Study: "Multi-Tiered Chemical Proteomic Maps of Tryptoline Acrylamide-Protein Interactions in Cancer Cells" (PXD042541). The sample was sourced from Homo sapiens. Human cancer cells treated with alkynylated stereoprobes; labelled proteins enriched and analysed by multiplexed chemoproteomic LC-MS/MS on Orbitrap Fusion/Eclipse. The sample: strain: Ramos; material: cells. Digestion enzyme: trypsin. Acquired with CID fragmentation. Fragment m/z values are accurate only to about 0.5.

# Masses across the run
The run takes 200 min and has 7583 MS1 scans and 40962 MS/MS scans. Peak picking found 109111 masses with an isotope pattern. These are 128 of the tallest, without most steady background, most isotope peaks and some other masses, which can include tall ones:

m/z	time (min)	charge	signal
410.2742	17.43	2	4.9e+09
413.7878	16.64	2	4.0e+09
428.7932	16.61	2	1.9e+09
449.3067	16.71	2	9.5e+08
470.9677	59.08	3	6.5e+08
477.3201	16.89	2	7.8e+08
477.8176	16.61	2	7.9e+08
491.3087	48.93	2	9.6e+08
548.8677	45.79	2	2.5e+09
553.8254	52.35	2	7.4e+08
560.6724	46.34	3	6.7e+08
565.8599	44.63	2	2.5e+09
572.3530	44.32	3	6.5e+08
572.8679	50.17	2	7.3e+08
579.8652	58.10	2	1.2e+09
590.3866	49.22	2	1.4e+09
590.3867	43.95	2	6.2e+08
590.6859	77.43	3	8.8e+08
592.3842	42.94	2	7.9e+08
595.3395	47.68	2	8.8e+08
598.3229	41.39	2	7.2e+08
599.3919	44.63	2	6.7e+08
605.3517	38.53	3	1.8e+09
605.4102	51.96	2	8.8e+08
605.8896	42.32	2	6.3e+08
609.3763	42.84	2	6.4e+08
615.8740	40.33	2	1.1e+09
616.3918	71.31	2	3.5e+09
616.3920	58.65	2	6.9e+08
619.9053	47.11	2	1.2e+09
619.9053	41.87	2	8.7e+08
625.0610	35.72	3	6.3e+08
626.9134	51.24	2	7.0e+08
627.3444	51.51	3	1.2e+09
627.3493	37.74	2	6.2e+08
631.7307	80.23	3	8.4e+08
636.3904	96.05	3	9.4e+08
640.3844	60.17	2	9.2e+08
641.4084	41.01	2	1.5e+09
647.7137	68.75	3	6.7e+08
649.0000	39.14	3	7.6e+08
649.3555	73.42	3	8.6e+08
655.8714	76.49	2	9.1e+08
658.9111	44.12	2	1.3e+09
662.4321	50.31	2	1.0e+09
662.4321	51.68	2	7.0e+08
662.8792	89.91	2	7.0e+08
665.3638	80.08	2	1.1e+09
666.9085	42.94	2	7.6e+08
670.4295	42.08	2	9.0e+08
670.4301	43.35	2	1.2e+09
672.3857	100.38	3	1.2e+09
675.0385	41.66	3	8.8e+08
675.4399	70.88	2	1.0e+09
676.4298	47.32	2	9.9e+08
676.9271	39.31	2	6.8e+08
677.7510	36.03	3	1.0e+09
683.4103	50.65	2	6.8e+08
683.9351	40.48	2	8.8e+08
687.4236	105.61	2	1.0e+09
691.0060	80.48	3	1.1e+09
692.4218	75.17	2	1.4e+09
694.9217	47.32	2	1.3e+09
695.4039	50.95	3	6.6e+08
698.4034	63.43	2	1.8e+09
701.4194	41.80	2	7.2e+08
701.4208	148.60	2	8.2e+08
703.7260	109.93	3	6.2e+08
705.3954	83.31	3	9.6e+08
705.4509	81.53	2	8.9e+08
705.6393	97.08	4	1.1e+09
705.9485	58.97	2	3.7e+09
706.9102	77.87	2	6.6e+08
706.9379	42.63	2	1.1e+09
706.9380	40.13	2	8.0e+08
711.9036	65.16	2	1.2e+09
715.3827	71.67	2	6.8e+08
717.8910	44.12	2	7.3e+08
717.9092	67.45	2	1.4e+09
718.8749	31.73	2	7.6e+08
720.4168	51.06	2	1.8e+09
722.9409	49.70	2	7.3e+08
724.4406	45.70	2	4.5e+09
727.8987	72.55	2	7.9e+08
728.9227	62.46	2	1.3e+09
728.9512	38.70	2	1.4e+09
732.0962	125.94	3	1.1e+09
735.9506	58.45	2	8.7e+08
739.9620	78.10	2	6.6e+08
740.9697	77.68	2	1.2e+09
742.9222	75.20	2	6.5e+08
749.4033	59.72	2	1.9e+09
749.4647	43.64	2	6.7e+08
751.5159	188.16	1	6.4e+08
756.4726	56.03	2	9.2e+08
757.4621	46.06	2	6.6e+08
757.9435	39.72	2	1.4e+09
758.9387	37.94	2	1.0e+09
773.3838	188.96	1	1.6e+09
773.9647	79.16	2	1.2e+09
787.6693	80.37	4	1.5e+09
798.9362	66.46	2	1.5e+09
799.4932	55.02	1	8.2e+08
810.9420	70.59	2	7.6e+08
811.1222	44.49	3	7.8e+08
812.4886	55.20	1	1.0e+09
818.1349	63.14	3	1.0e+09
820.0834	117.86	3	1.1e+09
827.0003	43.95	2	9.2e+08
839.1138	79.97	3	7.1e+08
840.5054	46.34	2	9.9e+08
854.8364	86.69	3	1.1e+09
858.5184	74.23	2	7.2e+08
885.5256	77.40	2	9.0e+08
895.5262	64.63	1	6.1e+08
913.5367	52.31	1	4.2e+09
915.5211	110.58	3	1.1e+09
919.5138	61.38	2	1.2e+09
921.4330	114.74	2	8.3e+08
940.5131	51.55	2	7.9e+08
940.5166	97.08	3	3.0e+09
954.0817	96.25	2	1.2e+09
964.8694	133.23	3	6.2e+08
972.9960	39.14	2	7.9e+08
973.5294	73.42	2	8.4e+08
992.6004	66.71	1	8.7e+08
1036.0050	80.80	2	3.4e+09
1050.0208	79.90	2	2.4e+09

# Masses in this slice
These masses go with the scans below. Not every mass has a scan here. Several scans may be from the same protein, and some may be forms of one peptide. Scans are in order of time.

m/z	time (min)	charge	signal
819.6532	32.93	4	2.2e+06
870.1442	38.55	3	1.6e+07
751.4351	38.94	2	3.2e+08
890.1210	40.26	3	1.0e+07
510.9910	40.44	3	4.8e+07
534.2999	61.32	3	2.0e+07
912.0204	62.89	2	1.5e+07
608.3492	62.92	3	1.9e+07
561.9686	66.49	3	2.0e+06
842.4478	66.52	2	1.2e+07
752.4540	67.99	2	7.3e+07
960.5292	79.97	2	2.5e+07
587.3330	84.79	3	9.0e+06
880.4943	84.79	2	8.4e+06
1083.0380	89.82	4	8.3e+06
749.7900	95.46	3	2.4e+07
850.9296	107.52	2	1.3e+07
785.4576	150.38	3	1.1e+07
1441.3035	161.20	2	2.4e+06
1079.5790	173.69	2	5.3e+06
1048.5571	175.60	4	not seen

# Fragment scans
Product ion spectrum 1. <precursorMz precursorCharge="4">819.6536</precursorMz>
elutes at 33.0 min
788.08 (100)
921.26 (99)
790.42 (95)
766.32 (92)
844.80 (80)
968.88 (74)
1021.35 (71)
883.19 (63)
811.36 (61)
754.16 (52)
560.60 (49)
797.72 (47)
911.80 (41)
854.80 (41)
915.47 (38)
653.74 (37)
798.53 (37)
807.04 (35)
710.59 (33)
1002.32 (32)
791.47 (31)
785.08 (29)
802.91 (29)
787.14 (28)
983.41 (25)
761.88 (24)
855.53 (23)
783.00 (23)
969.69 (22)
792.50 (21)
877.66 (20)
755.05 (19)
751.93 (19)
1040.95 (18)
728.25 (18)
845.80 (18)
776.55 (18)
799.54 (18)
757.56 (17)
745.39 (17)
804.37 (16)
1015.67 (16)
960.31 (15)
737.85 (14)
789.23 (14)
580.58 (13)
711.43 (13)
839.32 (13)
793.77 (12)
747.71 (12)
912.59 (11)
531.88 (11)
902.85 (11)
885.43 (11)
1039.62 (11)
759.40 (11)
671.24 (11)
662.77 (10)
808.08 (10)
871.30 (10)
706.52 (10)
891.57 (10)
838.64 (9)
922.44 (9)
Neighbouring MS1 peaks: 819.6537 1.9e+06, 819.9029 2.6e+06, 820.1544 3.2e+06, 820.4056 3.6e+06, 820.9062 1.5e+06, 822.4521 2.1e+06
Fragment annotation: y12(2+) (797.72), y13(2+) +N (854.80), y14(2+) +N (911.80), y15(2+) +N (968.88), y16(3+) +K(+304.21) (790.42), b7 (745.39), b11(2+) (785.08), b13(2+) +NS (885.43), b7-NH3 or b10(2+) (728.25)
Shortlist:
* NTGGWNDYK(+304.21)NNNSSNWGGGRPDEK(+304.21): 0.99
From: Trinucleotide repeat-containing gene 6B protein (TNRC6B, Q9UPQ9)

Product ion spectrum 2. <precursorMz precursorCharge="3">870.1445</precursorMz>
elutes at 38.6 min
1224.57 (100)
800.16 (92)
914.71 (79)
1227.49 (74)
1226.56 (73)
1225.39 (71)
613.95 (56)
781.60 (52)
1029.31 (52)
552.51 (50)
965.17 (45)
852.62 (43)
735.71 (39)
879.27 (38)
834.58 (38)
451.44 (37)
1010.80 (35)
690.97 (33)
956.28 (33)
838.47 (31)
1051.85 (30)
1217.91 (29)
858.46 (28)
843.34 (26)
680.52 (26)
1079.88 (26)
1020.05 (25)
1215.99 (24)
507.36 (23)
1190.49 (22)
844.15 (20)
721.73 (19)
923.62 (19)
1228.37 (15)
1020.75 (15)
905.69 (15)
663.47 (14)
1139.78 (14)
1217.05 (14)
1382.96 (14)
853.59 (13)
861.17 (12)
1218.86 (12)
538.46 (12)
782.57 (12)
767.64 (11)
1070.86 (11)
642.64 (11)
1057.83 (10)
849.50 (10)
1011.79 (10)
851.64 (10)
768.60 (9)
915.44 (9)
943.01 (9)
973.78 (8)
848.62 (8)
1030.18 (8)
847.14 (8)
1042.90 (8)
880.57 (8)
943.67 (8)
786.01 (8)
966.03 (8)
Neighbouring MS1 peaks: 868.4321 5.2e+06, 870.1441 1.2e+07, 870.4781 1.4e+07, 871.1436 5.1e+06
Fragment annotation: y1 +K(+304.21) (451.44), y2 +T (552.51), y3 +Q (680.52), y4 +T (781.60), y5 +A (852.62), y6 +A (923.62), y7 +S (1010.80), y8 +E (1139.78), y10 +GW (1382.96), y14(2+) (1051.85), b2 +(+304.21)-SD (507.36), b6(2+) (613.95), b7(2+) +G (642.64), b8(2+) +W (735.71), b9(2+) +E (800.16), b11(2+) +SA (879.27), b12(2+) +A (914.71), b13(2+) +T (965.17), b14(2+) +Q (1029.31), b15(2+) +T (1079.88), b13-H2O(2+) (956.28), b15-H2O(2+) (1070.86), y9(2+) or y3-NH3 (663.47), b10-H2O(2+) or y5-H2O (834.58), b12-H2O(2+) or y6-H2O (905.69), y4+i (782.57), y5+i (853.59), y7+i (1011.79)
Shortlist:
* (+304.21)-SDK(+304.21)GTEGWESAATQTK(+304.21): 0.99
From: Trinucleotide repeat-containing gene 6B protein (TNRC6B, Q9UPQ9)

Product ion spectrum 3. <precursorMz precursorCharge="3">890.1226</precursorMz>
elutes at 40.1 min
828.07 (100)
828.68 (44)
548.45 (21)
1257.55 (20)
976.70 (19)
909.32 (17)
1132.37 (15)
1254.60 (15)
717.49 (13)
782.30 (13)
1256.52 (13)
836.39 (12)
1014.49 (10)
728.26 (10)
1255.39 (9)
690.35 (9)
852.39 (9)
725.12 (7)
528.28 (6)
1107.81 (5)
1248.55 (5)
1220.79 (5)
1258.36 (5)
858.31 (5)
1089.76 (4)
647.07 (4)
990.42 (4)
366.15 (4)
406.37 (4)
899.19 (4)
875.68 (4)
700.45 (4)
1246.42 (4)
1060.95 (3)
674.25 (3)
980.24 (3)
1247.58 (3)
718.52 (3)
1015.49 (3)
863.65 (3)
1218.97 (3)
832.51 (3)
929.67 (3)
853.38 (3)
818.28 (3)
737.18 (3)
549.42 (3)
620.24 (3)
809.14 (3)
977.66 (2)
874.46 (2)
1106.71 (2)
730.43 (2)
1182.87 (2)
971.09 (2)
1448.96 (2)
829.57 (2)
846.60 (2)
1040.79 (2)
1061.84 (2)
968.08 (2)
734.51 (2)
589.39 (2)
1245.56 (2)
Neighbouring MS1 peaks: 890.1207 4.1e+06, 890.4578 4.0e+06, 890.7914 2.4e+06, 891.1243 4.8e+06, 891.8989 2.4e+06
Fragment annotation: y6 (589.39), y7 +Q (717.49), y8 +D (832.51), y11 +PSK(+304.21) (1448.96), y11(2+) (725.12), y12(2+) +N (782.30), y13(2+) +E (846.60), y18(2+) (1132.37), b1 +(+304.21)-T (406.37), b5 (863.65), b7 +NE (1106.71), b8 +N (1220.79), b12(2+) (976.70), y7+i (718.52)
Shortlist:
* (+304.21)-TPSSWNENPSK(+304.21)DQGWGGGR: 0.99
From: Trinucleotide repeat-containing gene 6B protein (TNRC6B, Q9UPQ9)

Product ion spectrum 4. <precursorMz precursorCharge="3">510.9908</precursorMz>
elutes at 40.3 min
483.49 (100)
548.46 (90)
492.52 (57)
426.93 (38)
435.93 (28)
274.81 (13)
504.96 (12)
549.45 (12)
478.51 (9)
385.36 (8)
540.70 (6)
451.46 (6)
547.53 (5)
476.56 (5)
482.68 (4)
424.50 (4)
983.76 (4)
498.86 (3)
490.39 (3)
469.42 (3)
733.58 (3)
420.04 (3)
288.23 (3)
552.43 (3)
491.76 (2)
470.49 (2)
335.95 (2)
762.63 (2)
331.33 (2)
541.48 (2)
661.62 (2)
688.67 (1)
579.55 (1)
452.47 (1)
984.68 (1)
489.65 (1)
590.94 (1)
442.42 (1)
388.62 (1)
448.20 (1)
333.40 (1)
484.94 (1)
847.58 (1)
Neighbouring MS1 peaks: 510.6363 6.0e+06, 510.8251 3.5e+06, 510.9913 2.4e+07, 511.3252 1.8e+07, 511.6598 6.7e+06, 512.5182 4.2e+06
Fragment annotation: y1 +K(+304.21) (451.46), y2 +P (548.46), y2(2+) (274.81), y4 +TL (762.63), b3(2+) +(+304.21)-HVE (335.95), b4(2+) +V (385.36), b5(2+) +T (435.93), b6 +L (983.76), b6(2+) (492.52), b5-H2O(2+) (426.93), b6-H2O(2+) (483.49), parent-H2O(3+) (504.96), y1+i (452.47), y2+i (549.45), b6+i (984.68)
Shortlist:
* (+304.21)-HVEVTLPK(+304.21): 0.99
From: Nuclear GTPase SLIP-GC (NUGGC, Q68CJ6)

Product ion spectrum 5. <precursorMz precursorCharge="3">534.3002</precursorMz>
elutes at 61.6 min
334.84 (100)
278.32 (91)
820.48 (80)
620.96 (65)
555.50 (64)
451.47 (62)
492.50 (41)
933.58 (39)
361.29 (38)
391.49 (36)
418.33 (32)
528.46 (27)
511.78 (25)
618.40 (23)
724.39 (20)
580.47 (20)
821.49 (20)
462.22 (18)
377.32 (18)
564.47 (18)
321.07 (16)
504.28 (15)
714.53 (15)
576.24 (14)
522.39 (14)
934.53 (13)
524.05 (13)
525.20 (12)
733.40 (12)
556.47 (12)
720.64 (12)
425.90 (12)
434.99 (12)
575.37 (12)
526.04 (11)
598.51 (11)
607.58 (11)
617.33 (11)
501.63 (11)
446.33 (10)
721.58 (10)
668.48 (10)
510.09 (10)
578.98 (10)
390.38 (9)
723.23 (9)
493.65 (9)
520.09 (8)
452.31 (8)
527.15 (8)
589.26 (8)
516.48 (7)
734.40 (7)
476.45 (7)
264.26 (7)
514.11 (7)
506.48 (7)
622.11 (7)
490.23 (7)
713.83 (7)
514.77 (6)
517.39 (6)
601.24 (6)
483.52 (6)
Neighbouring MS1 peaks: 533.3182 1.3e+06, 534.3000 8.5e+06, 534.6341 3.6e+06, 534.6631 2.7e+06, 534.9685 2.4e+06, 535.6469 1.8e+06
Fragment annotation: y2 +WR (361.29), y3 +E (490.23), y4 +Q (618.40), y5 +D (733.40), y6 +S (820.48), y7 +L (933.58), y8(2+) +L (524.05), b1 +(+304.21)-I (418.33), b2 +H (555.50), b2(2+) (278.32), b3 +L (668.48), b3(2+) (334.84), b4(2+) +L (391.49), b5(2+) +S (434.99), b6(2+) +D (492.50), b8(2+) +QE (620.96), b5-H2O(2+) (425.90), b6-H2O(2+) (483.52), a1 (390.38), parent-H2O(3+) (528.46), y5+i (734.40), y6+i (821.49), y7+i (934.53)
Shortlist:
* (+304.21)-IHLLSDQEWR: 0.99
From: Nuclear GTPase SLIP-GC (NUGGC, Q68CJ6)

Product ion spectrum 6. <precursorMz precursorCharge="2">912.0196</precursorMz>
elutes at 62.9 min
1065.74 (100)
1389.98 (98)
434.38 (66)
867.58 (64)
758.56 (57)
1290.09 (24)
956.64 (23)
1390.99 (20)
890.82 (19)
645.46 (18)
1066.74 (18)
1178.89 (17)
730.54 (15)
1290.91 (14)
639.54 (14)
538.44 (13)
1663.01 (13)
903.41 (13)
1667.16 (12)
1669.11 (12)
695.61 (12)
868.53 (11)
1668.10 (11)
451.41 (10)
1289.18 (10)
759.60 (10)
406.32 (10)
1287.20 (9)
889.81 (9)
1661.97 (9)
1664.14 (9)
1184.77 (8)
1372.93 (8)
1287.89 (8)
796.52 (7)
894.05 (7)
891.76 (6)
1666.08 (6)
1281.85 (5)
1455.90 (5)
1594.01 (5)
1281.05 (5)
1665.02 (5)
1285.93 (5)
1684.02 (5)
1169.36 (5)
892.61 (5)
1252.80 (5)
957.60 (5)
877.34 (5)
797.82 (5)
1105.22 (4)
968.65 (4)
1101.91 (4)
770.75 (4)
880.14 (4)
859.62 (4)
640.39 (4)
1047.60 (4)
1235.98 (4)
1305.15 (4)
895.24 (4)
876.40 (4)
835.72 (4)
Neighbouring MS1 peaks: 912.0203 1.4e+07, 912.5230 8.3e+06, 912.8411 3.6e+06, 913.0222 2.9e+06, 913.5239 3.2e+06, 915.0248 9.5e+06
Fragment annotation: y1 +K(+304.21) (451.41), y2 +S (538.44), y3 +T (639.54), y4 +M (770.75), y5 +P (867.58), y6 +T (968.65), y7 +P (1065.74), y8 +L (1178.89), y10 +PN (1389.98), y10(2+) (695.61), b1 +(+304.21)-E (434.38), b3 +PN (645.46), b4 +L (758.56), b6 +PT (956.64), b8 +PM (1184.77), b9 +T (1285.93), y7-H2O (1047.60), a1 (406.32), a4 (730.54), parent-H2O(2+) (903.41), y3+i (640.39), b4+i (759.60), y5+i (868.53), b6+i (957.60), y7+i (1066.74), y10+i (1390.99)
Shortlist:
* (+304.21)-EPNLPTPMTSK(+304.21): 0.99
From: Trinucleotide repeat-containing gene 6B protein (TNRC6B, Q9UPQ9)

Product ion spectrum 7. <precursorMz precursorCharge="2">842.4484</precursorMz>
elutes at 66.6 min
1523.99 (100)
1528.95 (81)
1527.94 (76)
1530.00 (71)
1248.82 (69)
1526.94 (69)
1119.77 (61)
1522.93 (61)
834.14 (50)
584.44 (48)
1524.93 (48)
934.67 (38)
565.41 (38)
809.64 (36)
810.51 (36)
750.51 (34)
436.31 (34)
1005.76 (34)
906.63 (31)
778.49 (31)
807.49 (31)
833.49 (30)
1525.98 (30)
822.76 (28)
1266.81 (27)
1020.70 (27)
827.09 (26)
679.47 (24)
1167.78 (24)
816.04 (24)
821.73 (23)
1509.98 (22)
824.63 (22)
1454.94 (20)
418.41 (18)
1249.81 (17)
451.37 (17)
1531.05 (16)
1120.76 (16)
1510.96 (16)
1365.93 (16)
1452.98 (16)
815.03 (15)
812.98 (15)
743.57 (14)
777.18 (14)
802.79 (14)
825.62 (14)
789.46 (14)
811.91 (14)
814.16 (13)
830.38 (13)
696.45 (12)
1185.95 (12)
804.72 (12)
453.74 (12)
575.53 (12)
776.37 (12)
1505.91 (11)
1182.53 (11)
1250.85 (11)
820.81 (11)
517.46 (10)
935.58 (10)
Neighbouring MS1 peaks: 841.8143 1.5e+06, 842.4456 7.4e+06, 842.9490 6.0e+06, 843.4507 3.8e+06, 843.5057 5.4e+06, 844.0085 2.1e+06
Fragment annotation: y4 (418.41), y5 +V (517.46), y7 +NF (778.49), y9 +GV (934.67), y10 +A (1005.76), y11 +N (1119.77), y12 +E (1248.82), b1 +(+304.21)-M (436.31), b2 +E (565.41), b3 +N (679.47), b4 +A (750.51), b5 +G (807.49), b6 +V (906.63), b7 +N (1020.70), b8 +F (1167.78), b9 +V (1266.81), b10 +V (1365.93), b11 +S (1452.98), b12 +G (1509.98), b5-H2O (789.46), parent-H2O(2+) (833.49), y9+i (935.58), y11+i (1120.76), b12+i (1510.96)
Shortlist:
* (+304.21)-MENAGVNFVVSGR: 0.99
From: Trinucleotide repeat-containing gene 6B protein (TNRC6B, Q9UPQ9)

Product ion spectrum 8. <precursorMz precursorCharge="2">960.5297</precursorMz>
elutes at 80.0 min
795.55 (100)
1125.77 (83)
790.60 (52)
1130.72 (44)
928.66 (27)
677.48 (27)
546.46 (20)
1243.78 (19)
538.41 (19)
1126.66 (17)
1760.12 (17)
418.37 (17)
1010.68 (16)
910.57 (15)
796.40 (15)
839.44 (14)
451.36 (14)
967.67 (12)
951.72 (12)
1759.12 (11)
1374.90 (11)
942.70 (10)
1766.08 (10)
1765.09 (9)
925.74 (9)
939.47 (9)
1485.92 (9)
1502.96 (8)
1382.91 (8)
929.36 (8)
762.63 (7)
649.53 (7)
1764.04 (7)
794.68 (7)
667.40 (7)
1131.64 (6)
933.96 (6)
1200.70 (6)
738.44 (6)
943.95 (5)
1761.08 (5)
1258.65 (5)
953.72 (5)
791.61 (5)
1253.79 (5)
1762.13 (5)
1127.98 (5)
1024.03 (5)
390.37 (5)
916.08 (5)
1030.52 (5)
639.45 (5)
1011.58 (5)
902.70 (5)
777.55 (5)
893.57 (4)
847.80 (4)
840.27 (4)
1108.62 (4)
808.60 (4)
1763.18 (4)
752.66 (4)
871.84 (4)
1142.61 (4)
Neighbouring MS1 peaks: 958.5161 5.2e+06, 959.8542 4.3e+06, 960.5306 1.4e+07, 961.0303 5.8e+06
Fragment annotation: y1 +K(+304.21) (451.36), y2 +S (538.41), y3 +E (667.40), y4 +A (738.44), y5 +G (795.55), y6 +N(+0.98) (910.57), y7 +G (967.67), y8 +Y (1130.72), y9 +I (1243.78), y10 +M (1374.90), y11 +Q (1502.96), b1 +(+304.21)-L (418.37), b2 +Q (546.46), b3 +M (677.48), b4 +I (790.60), b5 +Y (953.72), b6 +G (1010.68), b7 +N(+0.98) (1125.77), b9 +GA (1253.79), b10 +E (1382.91), y5-H2O (777.55), y6-NH3 (893.57), b7-NH3 (1108.62), a1 (390.37), a4 (762.63), a5 (925.74), parent-H2O(2+) (951.72), b4+i (791.61), y5+i (796.40), b6+i (1011.58), b7+i (1126.66), y8+i (1131.64)
Shortlist:
* (+304.21)-LQMIYGN(+0.98)GAESK(+304.21): 0.99
From: Nuclear GTPase SLIP-GC (NUGGC, Q68CJ6)

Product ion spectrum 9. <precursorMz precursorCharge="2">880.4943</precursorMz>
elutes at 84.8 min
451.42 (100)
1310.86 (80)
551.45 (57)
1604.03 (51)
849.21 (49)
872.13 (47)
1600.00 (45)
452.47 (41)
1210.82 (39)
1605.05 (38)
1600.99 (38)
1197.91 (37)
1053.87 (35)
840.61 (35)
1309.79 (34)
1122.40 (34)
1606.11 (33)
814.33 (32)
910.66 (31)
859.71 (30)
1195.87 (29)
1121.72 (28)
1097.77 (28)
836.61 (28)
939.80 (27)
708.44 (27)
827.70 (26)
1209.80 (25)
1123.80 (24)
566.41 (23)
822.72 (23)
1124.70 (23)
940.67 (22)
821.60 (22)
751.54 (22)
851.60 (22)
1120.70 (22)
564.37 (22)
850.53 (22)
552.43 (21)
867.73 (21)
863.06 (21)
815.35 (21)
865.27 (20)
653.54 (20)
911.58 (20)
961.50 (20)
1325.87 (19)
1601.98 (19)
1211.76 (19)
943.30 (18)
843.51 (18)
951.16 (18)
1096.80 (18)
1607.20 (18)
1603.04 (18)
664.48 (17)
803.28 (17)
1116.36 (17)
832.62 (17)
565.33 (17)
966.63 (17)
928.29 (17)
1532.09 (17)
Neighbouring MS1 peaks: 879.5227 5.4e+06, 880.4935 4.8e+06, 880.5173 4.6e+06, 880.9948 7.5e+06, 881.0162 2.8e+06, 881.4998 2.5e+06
Fragment annotation: y1 +K(+304.21) (451.42), y2 +D (566.41), y3 +S (653.54), y6 +GSL (910.66), y8 +SV (1096.80), y9 +L (1209.80), b2 +(+304.21)-MD (551.45), b3 +L (664.48), b4 +S (751.54), b5 +V (850.53), b10 (1309.79), y5-NH3 (836.61), b5-H2O (832.62), y1+i (452.47), b2+i (552.43), y6+i (911.58)
Shortlist:
* (+304.21)-MDLSVGSLSDK(+304.21): 0.98
From: Trinucleotide repeat-containing gene 6B protein (TNRC6B, Q9UPQ9)

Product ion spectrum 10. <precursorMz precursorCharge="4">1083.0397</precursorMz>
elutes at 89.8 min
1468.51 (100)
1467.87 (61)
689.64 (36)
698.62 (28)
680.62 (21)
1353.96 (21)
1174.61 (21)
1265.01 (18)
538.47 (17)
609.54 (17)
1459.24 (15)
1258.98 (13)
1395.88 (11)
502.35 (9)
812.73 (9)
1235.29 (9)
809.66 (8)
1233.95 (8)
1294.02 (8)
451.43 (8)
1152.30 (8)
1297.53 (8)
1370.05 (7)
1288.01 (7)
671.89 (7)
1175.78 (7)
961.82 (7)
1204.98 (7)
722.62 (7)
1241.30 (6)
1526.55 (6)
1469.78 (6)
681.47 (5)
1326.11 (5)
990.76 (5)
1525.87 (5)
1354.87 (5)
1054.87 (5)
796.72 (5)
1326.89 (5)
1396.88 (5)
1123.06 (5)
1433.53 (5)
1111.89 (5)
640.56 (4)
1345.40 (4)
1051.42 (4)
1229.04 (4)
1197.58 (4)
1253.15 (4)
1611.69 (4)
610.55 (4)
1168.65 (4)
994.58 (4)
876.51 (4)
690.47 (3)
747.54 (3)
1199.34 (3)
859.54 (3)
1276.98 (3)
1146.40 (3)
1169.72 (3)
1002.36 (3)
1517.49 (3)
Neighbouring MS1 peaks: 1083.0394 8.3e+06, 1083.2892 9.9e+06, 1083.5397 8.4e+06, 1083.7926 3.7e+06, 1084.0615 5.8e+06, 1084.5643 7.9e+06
Fragment annotation: y1 +K(+304.21) (451.43), y2 +S (538.47), y3 +A (609.54), y4 +L (722.62), y5 +S (809.66), y7 +NA (994.58), y11(2+) (640.56), y14(2+) +GTW (812.73), y27(2+) (1467.87), y32(3+) (1233.95), b4 (502.35), b8 (876.51), b10 +SK(+304.21) (1395.88), b10(2+) (698.62), b12(2+) +PV (796.72), b23(2+) (1353.96), b26(2+) +GTW (1525.87), b10-H2O(2+) (689.64), y3+i (610.55), b10+i (1396.88)
Shortlist:
* NSNWESSASK(+304.21)PVSGWGEGGQNEIGTWGNGGNASLASK(+304.21): 0.99
From: Trinucleotide repeat-containing gene 6B protein (TNRC6B, Q9UPQ9)

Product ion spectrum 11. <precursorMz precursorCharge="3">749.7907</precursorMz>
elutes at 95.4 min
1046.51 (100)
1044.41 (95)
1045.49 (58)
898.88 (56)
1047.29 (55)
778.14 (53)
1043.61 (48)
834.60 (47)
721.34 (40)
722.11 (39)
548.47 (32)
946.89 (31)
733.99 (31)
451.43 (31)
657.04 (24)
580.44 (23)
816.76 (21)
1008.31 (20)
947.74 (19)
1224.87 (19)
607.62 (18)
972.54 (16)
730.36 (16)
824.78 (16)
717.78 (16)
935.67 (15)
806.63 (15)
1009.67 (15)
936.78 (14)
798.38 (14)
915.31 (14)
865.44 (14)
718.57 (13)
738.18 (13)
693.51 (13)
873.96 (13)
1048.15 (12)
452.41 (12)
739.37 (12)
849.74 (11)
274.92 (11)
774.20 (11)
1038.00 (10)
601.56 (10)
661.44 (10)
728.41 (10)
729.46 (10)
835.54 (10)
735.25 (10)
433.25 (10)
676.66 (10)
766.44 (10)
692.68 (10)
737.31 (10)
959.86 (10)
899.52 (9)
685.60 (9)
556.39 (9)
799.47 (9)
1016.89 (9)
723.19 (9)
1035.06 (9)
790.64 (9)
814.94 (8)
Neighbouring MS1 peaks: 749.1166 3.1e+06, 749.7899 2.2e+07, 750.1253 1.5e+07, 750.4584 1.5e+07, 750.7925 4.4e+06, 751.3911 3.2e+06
Fragment annotation: y1 +K(+304.21) (451.43), y2 +E (580.44), y3 +L (693.51), y4 +L (806.63), y5 +E (935.67), y7(2+) +K(+304.21)V (733.99), y8(2+) +E (798.38), b5(2+) (607.62), b6(2+) +V (657.04), b7(2+) +E (721.34), b8(2+) +L (778.14), b9(2+) +L (834.60), y1-H2O (433.25), y10(2+) or b10(2+) (898.88)
Shortlist:
* (+304.21)-FAEEK(+304.21)VELLEK(+304.21): 0.99
From: Nuclear GTPase SLIP-GC (NUGGC, Q68CJ6)

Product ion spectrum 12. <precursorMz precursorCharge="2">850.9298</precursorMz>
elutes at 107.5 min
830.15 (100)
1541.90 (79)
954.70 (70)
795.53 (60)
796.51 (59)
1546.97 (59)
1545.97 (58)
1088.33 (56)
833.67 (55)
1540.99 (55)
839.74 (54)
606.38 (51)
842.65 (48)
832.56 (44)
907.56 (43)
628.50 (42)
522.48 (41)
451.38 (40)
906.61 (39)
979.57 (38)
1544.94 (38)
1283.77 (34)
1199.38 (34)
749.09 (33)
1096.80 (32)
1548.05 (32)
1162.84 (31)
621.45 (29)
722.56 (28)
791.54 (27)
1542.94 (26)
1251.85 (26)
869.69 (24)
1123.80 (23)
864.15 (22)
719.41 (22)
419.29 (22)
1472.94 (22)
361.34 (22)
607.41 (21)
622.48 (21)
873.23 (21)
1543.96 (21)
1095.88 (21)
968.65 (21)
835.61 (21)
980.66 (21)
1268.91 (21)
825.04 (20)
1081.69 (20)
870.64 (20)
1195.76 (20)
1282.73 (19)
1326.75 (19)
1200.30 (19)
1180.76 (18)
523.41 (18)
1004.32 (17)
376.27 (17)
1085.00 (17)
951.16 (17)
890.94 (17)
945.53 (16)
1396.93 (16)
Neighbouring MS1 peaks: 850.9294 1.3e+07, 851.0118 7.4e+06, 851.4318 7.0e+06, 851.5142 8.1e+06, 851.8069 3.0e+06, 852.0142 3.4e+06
Fragment annotation: y3 +IMR (419.29), y6 +FND (795.53), b1 +(+304.21)-A (376.27), b3 +MN (621.45), b5 +LG (791.54), b6 +D (906.61), b9 +FND (1282.73)
Shortlist:
* (+304.21)-AMNLGDFNDIMR: 0.90
From: Trinucleotide repeat-containing gene 6B protein (TNRC6B, Q9UPQ9)

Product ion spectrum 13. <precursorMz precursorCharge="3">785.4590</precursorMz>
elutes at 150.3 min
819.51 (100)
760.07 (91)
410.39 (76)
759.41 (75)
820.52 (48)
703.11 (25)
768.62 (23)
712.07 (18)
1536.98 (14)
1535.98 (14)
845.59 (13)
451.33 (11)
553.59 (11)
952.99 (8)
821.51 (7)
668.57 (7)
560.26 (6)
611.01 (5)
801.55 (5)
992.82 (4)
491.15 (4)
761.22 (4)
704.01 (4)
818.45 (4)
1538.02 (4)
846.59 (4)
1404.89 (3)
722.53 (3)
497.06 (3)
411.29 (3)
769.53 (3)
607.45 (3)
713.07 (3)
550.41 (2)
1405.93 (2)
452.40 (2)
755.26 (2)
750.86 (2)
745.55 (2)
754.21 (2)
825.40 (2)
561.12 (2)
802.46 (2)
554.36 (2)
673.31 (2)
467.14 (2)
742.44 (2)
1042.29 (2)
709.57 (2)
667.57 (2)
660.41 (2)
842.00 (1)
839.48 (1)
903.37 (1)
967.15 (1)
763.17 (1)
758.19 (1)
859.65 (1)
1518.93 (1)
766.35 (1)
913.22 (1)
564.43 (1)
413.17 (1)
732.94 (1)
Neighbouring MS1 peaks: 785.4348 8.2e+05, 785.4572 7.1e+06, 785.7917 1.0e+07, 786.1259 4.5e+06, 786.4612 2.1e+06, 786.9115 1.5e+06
Fragment annotation: y1 +K(+304.21) (451.33), y2 +V (550.41), y3 +G (607.45), y4 +N(+0.98) (722.53), y5 +P (819.51), y5(2+) (410.39), b5 (845.59), b7(2+) +FL (553.59), b8(2+) +D (611.01), b9(2+) +D (668.57), b10(2+) +S (712.07), b11 +I (1535.98), b11(2+) (768.62), y5-H2O (801.55), b10-H2O (1404.89), b10-H2O(2+) (703.11), b11-H2O(2+) (759.41), y1+i (452.40), y5-H2O+i (802.46), y5+i (820.52), b5+i (846.59), b10-H2O+i (1405.93), b11+i (1536.98)
Shortlist:
* (+304.21)-LIQSVFLDDSIPN(+0.98)GVK(+304.21): 0.70
From: Nuclear GTPase SLIP-GC (NUGGC, Q68CJ6), if the peptide is right

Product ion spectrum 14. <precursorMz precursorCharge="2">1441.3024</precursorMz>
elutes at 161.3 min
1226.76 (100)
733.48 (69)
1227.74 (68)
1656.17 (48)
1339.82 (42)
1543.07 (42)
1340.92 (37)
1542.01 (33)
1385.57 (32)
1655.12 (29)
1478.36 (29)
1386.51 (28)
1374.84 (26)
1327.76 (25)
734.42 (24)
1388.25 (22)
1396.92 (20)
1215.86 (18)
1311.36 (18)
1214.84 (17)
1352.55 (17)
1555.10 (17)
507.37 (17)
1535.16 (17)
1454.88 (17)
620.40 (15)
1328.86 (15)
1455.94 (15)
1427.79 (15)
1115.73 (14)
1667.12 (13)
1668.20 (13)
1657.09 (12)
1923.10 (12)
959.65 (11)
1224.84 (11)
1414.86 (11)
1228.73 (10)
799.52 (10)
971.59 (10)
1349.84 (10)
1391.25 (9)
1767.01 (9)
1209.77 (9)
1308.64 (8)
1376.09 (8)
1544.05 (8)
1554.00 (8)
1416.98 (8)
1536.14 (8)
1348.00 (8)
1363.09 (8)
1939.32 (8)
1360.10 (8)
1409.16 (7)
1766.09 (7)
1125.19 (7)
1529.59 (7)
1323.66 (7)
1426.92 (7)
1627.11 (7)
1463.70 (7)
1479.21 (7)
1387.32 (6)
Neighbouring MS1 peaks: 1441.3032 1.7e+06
Fragment annotation: y4 (799.52), y6 +GD (971.59), y9 +PGT (1226.76), y10 +I (1339.82), y11 +D (1454.88), y12 +V (1554.00), y13 +L (1667.12), y14 +V (1766.09), b2 +(+304.21)-SD (507.37), b3 +L (620.40), b4 +I (733.48), b6 +PE (959.65), b8 +GV (1115.73), b9 +V (1214.84), b10 +L (1327.76), b11 +V (1426.92), b12 +D (1542.01), b13 +I (1655.12), y9-NH3 (1209.77), a13 (1627.11), a17 (1939.32), b4+i (734.42), y9+i (1227.74), b10+i (1328.86), y10+i (1340.92), y11+i (1455.94), y13+i (1668.20), y14+i (1767.01)
Shortlist:
* (+304.21)-SDLIPEGVVLVDIPGTGDFNSK(+304.21) with an M+1 precursor: 0.99
From: Nuclear GTPase SLIP-GC (NUGGC, Q68CJ6)

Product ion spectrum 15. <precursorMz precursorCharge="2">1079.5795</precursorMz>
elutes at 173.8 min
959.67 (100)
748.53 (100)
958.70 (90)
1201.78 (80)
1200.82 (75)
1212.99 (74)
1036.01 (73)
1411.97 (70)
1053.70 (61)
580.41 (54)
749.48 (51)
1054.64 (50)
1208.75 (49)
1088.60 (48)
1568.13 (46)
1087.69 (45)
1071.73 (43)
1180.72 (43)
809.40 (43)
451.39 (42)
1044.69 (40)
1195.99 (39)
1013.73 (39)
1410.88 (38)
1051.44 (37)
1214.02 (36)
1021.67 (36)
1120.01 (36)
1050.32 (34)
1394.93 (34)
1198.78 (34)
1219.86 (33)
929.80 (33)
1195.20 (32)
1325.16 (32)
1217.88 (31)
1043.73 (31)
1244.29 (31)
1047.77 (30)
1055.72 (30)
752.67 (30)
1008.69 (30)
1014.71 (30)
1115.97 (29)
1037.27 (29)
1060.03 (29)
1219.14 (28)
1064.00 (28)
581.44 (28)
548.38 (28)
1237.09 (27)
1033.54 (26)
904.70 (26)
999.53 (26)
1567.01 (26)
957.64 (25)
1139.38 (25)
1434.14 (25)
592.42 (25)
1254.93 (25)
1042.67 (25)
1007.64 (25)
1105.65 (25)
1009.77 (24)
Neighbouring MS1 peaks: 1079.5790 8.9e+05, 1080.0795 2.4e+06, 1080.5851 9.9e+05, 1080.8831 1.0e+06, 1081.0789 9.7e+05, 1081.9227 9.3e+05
Fragment annotation: y7 (592.42), y12 (1087.69), y13 +L (1200.82), y15 +PL (1410.88), b3 +(+304.21)-MGS (580.41), b5 +PA (748.53), b7 +PL (958.70), b8 +L (1071.73), b13 (1567.01), b8-H2O (1053.70), a8 (1043.73), b5+i (749.48), b8-H2O+i (1054.64)
Shortlist:
* (+304.21)-MGSPAPLLPGDLLGGGSDSI: 0.75
From: Trinucleotide repeat-containing gene 6B protein (TNRC6B, Q9UPQ9), if the peptide is right

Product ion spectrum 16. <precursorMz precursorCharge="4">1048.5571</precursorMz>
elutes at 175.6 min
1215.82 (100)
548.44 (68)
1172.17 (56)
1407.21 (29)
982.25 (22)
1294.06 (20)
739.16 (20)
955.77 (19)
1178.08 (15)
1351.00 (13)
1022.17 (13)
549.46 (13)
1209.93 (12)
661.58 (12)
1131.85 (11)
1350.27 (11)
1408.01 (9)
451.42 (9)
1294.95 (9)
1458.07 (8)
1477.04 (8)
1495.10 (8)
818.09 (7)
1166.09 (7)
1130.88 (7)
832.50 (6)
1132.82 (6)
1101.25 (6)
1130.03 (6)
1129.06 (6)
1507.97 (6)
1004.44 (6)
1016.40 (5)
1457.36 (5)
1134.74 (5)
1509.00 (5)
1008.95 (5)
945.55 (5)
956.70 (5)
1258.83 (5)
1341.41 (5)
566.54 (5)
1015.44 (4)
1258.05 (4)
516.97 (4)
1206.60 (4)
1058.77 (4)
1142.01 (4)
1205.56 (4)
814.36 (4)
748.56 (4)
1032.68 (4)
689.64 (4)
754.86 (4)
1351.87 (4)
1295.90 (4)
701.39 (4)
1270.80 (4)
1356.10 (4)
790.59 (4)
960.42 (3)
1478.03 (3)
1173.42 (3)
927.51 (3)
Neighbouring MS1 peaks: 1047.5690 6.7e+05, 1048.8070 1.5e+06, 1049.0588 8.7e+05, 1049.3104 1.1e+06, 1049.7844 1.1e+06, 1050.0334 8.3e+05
Fragment annotation: y1 +K(+304.21) (451.42), y2 +P (548.44), y3 +I (661.58), y4 +E (790.59), y16(2+) (1142.01), b7 (1032.68), b8 +V (1131.85), b11 +YTV (1495.10), b15(2+) (955.77), b20(2+) (1294.06), b21(2+) +L (1350.27), b22(2+) +L (1407.21), b23(2+) +T (1457.36), b11-H2O (1477.04), y2+i (549.46), b8+i (1132.82), b11-H2O+i (1478.03)
Shortlist:
* (+304.21)-VLEASDLVYTVSAQEYWQQALLTEEETEIPK(+304.21): 0.90
From: Nuclear GTPase SLIP-GC (NUGGC, Q68CJ6)

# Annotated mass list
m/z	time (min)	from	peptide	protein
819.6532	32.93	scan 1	NTGGWNDYK(+304.21)NNNSSNWGGGRPDEK(+304.21)	TNRC6B
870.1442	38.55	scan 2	(+304.21)-SDK(+304.21)GTEGWESAATQTK(+304.21)	TNRC6B
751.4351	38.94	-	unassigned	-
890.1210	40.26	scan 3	(+304.21)-TPSSWNENPSK(+304.21)DQGWGGGR	TNRC6B
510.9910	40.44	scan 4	(+304.21)-HVEVTLPK(+304.21)	NUGGC
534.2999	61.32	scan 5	(+304.21)-IHLLSDQEWR	NUGGC
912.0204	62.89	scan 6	(+304.21)-EPNLPTPMTSK(+304.21)	TNRC6B
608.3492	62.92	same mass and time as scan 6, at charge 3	(+304.21)-EPNLPTPMTSK(+304.21)	TNRC6B
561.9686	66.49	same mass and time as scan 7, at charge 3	(+304.21)-MENAGVNFVVSGR	TNRC6B
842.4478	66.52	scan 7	(+304.21)-MENAGVNFVVSGR	TNRC6B
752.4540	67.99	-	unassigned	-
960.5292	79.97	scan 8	(+304.21)-LQMIYGN(+0.98)GAESK(+304.21)	NUGGC
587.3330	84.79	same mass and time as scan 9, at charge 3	(+304.21)-MDLSVGSLSDK(+304.21)	TNRC6B
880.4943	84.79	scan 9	(+304.21)-MDLSVGSLSDK(+304.21)	TNRC6B
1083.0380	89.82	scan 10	NSNWESSASK(+304.21)PVSGWGEGGQNEIGTWGNGGNASLASK(+304.21)	TNRC6B
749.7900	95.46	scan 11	(+304.21)-FAEEK(+304.21)VELLEK(+304.21)	NUGGC
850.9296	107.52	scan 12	(+304.21)-AMNLGDFNDIMR	TNRC6B
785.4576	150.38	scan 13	(+304.21)-LIQSVFLDDSIPN(+0.98)GVK(+304.21) (uncertain)	NUGGC, if the peptide is right
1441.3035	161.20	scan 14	(+304.21)-SDLIPEGVVLVDIPGTGDFNSK(+304.21) with an M+1 precursor	NUGGC
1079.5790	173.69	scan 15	(+304.21)-MGSPAPLLPGDLLGGGSDSI (uncertain)	TNRC6B, if the peptide is right
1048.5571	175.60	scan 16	(+304.21)-VLEASDLVYTVSAQEYWQQALLTEEETEIPK(+304.21)	NUGGC

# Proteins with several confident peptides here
- Scans 1, 2, 3, 6, 7, 9, 10 and 12: 8 peptides of Trinucleotide repeat-containing gene 6B protein (TNRC6B, Q9UPQ9). These scans cover residues 350-362, 646-661, 694-736, 758-794, 922-932, 1083-1093 and 1101-1112 of its 1833 residues. Scan 15 may belong here too.
- Scans 4, 5, 8, 11, 14 and 16: 6 peptides of Nuclear GTPase SLIP-GC (NUGGC, Q68CJ6). These scans cover residues 154-163, 200-211, 271-300, 411-441 and 494-504 of its 796 residues. Scan 13 may belong here too.